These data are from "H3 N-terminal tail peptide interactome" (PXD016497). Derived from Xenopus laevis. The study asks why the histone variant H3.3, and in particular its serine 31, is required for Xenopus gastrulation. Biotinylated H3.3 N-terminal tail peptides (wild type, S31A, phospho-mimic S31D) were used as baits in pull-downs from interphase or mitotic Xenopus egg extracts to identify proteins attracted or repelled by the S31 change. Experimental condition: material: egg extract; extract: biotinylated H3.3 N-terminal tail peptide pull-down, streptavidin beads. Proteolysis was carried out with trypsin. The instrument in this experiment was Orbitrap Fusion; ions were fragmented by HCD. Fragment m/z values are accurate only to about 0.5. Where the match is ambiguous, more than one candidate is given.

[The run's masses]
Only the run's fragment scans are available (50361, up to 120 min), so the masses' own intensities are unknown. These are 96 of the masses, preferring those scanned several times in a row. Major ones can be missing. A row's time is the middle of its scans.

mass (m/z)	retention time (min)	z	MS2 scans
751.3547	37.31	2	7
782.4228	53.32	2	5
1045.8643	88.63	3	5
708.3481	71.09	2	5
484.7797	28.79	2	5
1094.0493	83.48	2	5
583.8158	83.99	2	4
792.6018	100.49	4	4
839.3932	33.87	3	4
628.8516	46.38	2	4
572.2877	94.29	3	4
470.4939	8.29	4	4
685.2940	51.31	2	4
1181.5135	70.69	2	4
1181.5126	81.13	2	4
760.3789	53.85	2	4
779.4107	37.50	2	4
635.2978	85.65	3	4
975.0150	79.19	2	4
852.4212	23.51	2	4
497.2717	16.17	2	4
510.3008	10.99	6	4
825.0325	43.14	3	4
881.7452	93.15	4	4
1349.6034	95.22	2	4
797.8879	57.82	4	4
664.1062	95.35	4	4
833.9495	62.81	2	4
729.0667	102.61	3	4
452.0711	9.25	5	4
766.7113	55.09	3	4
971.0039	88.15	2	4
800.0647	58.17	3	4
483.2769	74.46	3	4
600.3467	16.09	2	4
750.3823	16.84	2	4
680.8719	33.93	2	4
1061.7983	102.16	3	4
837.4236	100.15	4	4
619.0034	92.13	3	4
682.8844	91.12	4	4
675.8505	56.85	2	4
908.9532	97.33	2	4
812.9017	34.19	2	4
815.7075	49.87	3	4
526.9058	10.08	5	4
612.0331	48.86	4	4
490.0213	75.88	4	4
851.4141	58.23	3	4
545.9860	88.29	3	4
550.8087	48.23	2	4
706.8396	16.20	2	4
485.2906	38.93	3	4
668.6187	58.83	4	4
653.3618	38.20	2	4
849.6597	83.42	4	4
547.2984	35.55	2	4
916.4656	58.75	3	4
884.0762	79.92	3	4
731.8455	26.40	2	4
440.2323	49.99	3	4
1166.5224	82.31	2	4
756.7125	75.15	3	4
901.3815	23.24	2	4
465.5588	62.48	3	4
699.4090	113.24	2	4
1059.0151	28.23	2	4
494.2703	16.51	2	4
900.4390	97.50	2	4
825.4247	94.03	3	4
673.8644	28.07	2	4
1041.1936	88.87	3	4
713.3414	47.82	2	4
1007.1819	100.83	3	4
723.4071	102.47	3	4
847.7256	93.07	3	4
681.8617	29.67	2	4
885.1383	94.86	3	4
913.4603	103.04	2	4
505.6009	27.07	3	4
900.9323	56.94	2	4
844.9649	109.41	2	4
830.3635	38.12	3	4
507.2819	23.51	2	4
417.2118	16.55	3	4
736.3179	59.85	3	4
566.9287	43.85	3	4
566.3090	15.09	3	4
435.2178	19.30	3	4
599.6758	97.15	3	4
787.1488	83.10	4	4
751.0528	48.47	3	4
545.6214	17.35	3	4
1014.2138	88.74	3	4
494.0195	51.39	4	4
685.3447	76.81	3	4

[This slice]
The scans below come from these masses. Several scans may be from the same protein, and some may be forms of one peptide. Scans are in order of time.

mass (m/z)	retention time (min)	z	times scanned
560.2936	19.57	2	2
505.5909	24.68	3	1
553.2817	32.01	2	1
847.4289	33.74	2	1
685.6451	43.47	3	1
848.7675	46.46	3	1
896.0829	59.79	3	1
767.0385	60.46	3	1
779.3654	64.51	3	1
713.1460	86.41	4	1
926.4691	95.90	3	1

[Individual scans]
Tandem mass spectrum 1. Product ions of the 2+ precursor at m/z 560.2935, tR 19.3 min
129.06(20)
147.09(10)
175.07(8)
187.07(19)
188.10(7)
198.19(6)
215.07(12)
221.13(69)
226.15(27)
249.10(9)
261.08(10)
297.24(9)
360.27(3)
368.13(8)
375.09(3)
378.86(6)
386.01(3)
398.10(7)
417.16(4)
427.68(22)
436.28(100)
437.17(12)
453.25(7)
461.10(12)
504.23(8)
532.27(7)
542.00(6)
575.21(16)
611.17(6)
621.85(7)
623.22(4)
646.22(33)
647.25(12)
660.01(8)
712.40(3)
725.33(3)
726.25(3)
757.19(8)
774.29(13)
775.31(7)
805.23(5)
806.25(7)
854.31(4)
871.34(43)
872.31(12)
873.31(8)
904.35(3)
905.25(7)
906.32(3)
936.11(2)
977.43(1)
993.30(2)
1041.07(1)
Interpreted peaks: 129.06 (y1-18), 147.09 (y1), 221.13 (a2), 249.10 (b2), 261.08 (y2), 360.27 (y3), 417.16 (y4), 436.28 (y9(2+)), 504.23 (y5), 575.21 (y6), 646.22 (y7), 647.25 (y7 isotope), 774.29 (y8), 775.31 (y8 isotope), 854.31 (y9-17), 871.34 (y9), 872.31 (y9 isotope)
Ranking:
1. TFPQAASGVNK (confident)
Protein: palmitoyl-protein hydrolase (lypla2.S, Q7ZXQ6)

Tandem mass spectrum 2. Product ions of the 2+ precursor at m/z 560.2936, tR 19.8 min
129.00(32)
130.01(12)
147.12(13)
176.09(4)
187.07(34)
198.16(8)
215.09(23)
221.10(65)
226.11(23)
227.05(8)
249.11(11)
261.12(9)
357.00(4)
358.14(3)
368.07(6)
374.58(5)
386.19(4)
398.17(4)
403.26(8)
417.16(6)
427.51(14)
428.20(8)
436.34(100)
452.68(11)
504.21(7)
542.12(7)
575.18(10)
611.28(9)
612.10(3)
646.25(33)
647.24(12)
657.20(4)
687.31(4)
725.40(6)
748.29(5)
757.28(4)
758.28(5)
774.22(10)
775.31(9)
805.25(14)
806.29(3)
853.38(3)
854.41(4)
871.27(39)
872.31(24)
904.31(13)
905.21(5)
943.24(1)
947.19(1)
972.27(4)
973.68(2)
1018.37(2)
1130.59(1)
Same precursor as scan 1. Shared peaks include that scan's y2, y4, y5, y6, y7, y8, y9 and y9(2+).
Interpreted peaks: 129.00 (y1-18), 147.12 (y1), 221.10 (a2), 249.11 (b2), 261.12 (y2), 417.16 (y4), 436.34 (y9(2+)), 504.21 (y5), 575.18 (y6), 646.25 (y7), 647.24 (y7 isotope), 757.28 (y8-17), 774.22 (y8), 853.38 (y9-18), 854.41 (y9-17), 871.27 (y9), 872.31 (y9 isotope), 1018.37 (y10)
Ranking:
1. TFPQAASGVNK (confident)
Protein: palmitoyl-protein hydrolase (lypla2.S, Q7ZXQ6)

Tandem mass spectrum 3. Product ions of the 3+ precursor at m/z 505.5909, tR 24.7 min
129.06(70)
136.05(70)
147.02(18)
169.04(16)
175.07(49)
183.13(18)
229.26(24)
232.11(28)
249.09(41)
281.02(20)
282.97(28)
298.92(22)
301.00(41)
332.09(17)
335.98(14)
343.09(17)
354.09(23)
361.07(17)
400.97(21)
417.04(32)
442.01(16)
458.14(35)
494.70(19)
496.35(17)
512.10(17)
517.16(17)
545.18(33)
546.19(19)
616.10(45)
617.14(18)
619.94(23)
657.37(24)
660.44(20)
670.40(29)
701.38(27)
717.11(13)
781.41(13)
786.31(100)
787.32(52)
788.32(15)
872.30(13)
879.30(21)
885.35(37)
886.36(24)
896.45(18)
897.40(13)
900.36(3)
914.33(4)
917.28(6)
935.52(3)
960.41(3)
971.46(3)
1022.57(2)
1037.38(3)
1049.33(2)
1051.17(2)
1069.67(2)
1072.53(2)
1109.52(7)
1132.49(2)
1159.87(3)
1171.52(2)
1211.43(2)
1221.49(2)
Interpreted peaks: 136.05 (Imm-Y), 175.07 (y1), 232.11 (y2), 249.09 (a2), 343.09 (y3-18), 361.07 (y3), 458.14 (y4), 512.10 (y10(2+)), 545.18 (y5), 616.10 (y6), 617.14 (y6 isotope), 619.94 (y12(2+)), 701.38 (y13(2+)), 786.31 (y8 or b7), 885.35 (y9), 886.36 (y9 isotope), 1022.57 (y10), 1109.52 (y11)
Ranking:
1. IYESHVGIASPEGR (confident)
Protein: 1,4-alpha-glucan-branching enzyme (gbe1.L, Q6DFJ1)

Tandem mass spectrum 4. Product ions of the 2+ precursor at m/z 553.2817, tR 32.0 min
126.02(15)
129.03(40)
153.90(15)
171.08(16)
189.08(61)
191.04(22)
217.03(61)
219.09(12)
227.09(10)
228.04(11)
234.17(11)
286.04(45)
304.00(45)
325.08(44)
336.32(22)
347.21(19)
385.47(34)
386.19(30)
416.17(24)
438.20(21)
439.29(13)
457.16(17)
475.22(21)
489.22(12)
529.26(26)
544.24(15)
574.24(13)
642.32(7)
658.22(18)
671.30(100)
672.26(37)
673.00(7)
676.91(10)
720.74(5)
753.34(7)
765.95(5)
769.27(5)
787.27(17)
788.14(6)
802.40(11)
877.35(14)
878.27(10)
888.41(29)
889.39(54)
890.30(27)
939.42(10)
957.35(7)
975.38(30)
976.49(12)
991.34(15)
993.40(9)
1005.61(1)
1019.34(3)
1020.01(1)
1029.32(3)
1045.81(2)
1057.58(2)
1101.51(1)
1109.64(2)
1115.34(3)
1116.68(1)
Interpreted peaks: 129.03 (y1-18), 189.08 (a2), 217.03 (b2), 234.17 (y2), 286.04 (b3-18), 304.00 (b3), 336.32 (y6(2+)), 347.21 (y3), 457.16 (y4-18), 475.22 (y4), 544.24 (precursor-18(2+)), 574.24 (y5), 671.30 (y6), 672.26 (y6 isotope), 802.40 (y7), 889.39 (y8), 890.30 (y8 isotope)
Ranking:
1. SESMPVQLSK (confident)
Protein: TBC1 domain family member 5 (tbc1d5.L, A0A1L8FW90)

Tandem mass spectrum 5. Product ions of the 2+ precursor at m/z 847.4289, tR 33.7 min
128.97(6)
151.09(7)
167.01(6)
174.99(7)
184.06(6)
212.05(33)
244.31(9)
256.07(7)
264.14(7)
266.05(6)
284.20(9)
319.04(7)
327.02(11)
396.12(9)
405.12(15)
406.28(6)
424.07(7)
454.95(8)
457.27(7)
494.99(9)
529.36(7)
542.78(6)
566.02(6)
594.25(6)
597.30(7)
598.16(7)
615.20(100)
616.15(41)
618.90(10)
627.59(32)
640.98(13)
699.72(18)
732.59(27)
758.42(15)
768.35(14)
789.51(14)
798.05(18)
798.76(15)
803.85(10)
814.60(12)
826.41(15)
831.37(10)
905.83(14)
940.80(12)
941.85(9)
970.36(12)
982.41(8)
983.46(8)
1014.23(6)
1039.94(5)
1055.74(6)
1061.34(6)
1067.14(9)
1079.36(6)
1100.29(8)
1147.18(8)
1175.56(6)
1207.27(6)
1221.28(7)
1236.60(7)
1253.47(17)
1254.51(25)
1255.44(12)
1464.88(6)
Interpreted peaks: 128.97 (y1-18), 212.05 (b3-18), 327.02 (b4), 405.12 (y4), 424.07 (b5-17), 457.27 (y9(2+)), 597.30 (y6-18), 615.20 (y6), 616.15 (y6 isotope), 627.59 (y13(2+)), 768.35 (y16(2+) or y8-17), 970.36 (y10), 1061.34 (b12-18), 1079.36 (b12), 1236.60 (y13-17), 1253.47 (y13)
Ranking:
1. ASAPNPDAGQAVPLSNGK (probable)
Protein: Multivesicular body subunit 12A (mvb12a, Q7ZYJ7)

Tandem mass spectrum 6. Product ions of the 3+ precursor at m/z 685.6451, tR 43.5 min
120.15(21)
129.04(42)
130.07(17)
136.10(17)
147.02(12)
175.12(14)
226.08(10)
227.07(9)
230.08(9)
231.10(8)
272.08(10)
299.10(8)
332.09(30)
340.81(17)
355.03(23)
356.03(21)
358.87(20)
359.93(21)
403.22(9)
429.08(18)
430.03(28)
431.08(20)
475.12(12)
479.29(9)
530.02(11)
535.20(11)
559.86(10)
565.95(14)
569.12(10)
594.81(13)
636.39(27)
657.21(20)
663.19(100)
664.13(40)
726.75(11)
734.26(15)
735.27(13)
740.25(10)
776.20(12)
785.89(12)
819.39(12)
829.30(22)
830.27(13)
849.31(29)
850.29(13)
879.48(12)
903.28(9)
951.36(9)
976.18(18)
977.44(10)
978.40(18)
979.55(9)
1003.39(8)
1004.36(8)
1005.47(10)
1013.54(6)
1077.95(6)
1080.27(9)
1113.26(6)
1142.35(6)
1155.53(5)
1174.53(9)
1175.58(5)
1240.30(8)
Interpreted peaks: 120.15 (Imm-F), 136.10 (Imm-Y), 175.12 (y1), 272.08 (y2-17), 332.09 (y5(2+)), 403.22 (y3), 535.20 (b5-18), 565.95 (y4), 594.81 (b10-18(2+)), 663.19 (y5), 664.13 (y5 isotope), 734.26 (y6), 829.30 (b7), 830.27 (b7 isotope), 849.31 (y7), 850.29 (y7 isotope), 976.18 (b8), 978.40 (y8), 979.55 (y8 isotope)
Ranking:
1. INHSTEFFTEDAPYNNR (confident)
Protein: 1,4-alpha-glucan-branching enzyme (gbe1.L, Q6DFJ1)

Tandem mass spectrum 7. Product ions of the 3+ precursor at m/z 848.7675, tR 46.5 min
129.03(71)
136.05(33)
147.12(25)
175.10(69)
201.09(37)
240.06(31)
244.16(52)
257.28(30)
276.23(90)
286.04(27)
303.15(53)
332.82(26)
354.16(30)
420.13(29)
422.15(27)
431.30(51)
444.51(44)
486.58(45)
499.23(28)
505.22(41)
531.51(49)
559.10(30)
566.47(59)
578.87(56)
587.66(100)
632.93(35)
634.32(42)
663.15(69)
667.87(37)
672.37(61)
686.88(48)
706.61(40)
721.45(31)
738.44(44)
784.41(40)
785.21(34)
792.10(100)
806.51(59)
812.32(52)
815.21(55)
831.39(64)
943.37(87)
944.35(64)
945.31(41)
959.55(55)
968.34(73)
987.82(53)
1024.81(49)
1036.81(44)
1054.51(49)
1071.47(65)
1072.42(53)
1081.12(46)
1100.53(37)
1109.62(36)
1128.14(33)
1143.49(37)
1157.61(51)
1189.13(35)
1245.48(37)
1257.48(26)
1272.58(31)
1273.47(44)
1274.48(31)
Interpreted peaks: 136.05 (Imm-Y), 175.10 (y1), 286.04 (y2-17), 303.15 (y2), 431.30 (y3), 943.37 (y7), 944.35 (y7 isotope), 959.55 (y15(2+)), 1071.47 (y8), 1072.42 (y8 isotope)
Ranking:
1. QLQQERDYLVSLQQQQQQQR (confident)
Protein: non-specific serine/threonine protein kinase (tnik.S, A0A8J1KVM4)

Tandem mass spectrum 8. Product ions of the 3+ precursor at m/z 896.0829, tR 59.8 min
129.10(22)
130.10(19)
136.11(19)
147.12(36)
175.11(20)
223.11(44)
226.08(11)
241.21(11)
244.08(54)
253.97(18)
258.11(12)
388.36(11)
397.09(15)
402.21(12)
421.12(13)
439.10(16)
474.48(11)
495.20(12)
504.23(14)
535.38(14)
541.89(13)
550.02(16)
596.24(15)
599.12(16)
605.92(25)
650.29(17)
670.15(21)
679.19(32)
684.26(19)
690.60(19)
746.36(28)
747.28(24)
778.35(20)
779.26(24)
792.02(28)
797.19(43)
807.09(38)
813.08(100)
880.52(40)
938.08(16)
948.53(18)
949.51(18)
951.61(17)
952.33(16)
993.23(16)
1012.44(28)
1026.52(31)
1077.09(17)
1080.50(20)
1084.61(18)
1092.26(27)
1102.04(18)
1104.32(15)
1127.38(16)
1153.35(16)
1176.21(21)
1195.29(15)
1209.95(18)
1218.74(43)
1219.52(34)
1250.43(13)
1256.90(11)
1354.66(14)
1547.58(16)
Interpreted peaks: 129.10 (y1-18), 136.11 (Imm-Y), 147.12 (y1), 223.11 (a2), 258.11 (y2-17), 388.36 (y3), 504.23 (b5), 535.38 (y4), 650.29 (y5), 778.35 (y6), 807.09 (y13(2+)), 813.08 (y21(3+)), 948.53 (y8), 1026.52 (y17(2+)), 1092.26 (y18(2+)), 1218.74 (y21(2+))
Ranking:
1. SYPGVMHSTNQEEM[+15.9949]MAVKDFLQK (possible)
2. SYPGVMHSTNQEEMM[+15.9949]AVKDFLQK (possible)
3. SYPGVM[+15.9949]HSTNQEEMMAVKDFLQK (unlikely)
Protein: palmitoyl-protein hydrolase (lypla2.S, Q7ZXQ6)

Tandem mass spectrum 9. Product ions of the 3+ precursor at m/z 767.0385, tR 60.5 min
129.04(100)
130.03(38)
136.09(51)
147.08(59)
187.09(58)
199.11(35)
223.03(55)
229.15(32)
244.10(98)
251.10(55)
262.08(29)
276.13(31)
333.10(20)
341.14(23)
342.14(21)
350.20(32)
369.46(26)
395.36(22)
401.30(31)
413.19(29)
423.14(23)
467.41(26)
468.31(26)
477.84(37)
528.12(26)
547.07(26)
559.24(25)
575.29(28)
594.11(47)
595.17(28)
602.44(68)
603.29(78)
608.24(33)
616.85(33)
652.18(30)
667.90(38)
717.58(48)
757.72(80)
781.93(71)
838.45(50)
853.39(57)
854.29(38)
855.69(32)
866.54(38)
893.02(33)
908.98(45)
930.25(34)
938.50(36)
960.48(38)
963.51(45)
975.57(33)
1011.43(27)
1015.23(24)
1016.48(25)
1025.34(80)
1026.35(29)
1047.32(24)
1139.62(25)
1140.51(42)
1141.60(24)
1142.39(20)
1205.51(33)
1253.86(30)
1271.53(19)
Interpreted peaks: no assignments
Ranking: none found

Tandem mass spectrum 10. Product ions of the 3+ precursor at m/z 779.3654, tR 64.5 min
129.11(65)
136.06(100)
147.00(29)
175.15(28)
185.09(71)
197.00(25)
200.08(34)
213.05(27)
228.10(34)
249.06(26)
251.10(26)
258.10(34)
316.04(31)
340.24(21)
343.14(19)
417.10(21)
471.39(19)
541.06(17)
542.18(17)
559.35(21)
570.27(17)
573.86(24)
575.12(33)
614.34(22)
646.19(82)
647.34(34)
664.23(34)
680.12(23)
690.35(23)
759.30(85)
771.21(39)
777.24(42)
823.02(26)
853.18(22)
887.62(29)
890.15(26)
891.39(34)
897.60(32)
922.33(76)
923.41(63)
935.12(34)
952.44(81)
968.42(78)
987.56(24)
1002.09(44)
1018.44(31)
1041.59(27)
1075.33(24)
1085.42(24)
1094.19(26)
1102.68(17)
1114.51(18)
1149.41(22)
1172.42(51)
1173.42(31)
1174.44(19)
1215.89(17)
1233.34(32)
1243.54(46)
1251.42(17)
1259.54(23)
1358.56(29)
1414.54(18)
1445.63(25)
Interpreted peaks: 136.06 (Imm-Y), 175.15 (y1), 417.10 (y3), 573.86 (b10-18(2+)), 646.19 (y5), 647.34 (y5 isotope), 664.23 (b5), 759.30 (y6), 777.24 (b6), 891.39 (b7), 922.33 (y7), 1085.42 (y8), 1172.42 (y9), 1173.42 (y9 isotope), 1243.54 (y10), 1251.42 (b11), 1414.54 (b12), 1445.63 (y12)
Ranking:
1. SREYQLNDSASYYLNDIER (confident)
Protein: Guanine nucleotide-binding protein G(I) subunit alpha-3 (gnai3.S, Q7ZXT7)

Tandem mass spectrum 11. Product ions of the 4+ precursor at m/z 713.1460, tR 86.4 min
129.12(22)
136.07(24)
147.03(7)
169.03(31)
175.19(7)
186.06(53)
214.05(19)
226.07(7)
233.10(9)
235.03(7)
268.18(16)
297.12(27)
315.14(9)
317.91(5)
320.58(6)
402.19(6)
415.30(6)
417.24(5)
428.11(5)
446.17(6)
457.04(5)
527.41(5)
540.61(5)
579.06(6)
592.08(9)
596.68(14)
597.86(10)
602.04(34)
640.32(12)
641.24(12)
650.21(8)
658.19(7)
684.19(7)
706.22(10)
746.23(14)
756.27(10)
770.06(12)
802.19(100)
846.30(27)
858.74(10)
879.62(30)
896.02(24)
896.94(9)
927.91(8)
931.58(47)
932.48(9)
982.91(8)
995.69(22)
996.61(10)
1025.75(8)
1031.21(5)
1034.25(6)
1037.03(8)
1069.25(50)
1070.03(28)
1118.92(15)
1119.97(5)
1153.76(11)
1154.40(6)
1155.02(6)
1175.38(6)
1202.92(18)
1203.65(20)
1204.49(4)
Interpreted peaks: 175.19 (y1), 186.06 (a2), 214.05 (b2), 297.12 (b3-18), 315.14 (b3), 320.58 (y5(2+)), 402.19 (y3), 428.11 (b4-18), 446.17 (b4), 579.06 (b11(2+)), 640.32 (y5), 746.23 (y19(3+)), 770.06 (y20(3+)), 802.19 (y21(3+)), 879.62 (y23(3+)), 896.02 (y15(2+)), 931.58 (y16(2+)), 982.91 (b18(2+)), 995.69 (y17(2+)), 1069.25 (y18(2+)), 1118.92 (y19(2+)), 1154.40 (y20(2+)), 1202.92 (y21(2+))
Ranking:
1. NVTMPAVFKAPIRPDIVNFVHTNLR (confident)
Protein: Large ribosomal subunit protein uL4B (rpl4-b, P02385)

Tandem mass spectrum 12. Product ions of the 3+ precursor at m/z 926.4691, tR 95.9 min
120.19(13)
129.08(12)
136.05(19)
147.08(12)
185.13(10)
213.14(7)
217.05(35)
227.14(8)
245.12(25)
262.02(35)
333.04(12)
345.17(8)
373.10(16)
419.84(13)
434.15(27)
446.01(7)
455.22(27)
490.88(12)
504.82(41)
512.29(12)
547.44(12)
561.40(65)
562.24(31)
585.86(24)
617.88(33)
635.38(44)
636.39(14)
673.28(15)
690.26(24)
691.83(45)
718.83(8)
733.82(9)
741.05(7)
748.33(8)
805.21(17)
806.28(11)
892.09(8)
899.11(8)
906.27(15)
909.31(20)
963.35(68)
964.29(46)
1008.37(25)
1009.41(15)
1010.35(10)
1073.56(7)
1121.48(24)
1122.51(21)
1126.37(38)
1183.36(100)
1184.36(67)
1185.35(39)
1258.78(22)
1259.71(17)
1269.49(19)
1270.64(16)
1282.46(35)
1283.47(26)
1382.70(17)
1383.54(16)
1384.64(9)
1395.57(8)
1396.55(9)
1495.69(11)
Interpreted peaks: 129.08 (y1-18), 136.05 (Imm-Y), 147.08 (y1), 262.02 (b2), 333.04 (y3), 434.15 (y4), 562.24 (y5), 585.86 (b10(2+)), 635.38 (b11(2+)), 673.28 (y6-17), 690.26 (y6), 691.83 (b12(2+)), 748.33 (b13(2+)), 805.21 (y7), 806.28 (y7 isotope), 899.11 (b16-18(2+)), 906.27 (y8), 963.35 (y9), 964.29 (y9 isotope), 1126.37 (y10), 1183.36 (y11), 1184.36 (y11 isotope), 1258.78 (y23(2+)), 1269.49 (b11), 1270.64 (b11 isotope), 1282.46 (y12), 1283.47 (y12 isotope), 1382.70 (b12), 1383.54 (b12 isotope), 1395.57 (y13), 1495.69 (b13)
Ranking:
1. FNPFQLTNHAVLLVGYGTDQQTGEK (confident)
Protein: Dipeptidyl peptidase 1 (ctsc.S, A0A974DKC5)

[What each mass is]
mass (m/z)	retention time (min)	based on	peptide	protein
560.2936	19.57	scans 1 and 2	TFPQAASGVNK	lypla2.S
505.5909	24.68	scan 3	IYESHVGIASPEGR	gbe1.L
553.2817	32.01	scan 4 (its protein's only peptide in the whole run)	SESMPVQLSK	tbc1d5.L (rests on one peptide)
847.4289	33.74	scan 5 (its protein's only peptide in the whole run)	ASAPNPDAGQAVPLSNGK	mvb12a (rests on one peptide)
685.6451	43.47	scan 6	INHSTEFFTEDAPYNNR	gbe1.L
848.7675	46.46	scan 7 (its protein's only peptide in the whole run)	QLQQERDYLVSLQQQQQQQR	tnik.S (rests on one peptide)
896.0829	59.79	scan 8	SYPGVMHSTNQEEM[+15.9949]MAVKDFLQK (site uncertain)	lypla2.S
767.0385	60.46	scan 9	unknown	-
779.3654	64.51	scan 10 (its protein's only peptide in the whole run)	SREYQLNDSASYYLNDIER	gnai3.S (rests on one peptide)
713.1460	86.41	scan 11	NVTMPAVFKAPIRPDIVNFVHTNLR	rpl4-b
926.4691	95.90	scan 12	FNPFQLTNHAVLLVGYGTDQQTGEK	ctsc.S

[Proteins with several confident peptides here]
- Scans 1, 2 and 8: 2 peptides of palmitoyl-protein hydrolase (lypla2.S, Q7ZXQ6). These scans cover residues 154-164 and 204-226 of its 231 residues.
- Scans 3 and 6: 2 peptides of 1,4-alpha-glucan-branching enzyme (gbe1.L, Q6DFJ1). These scans cover residues 186-199 and 650-666 of its 688 residues.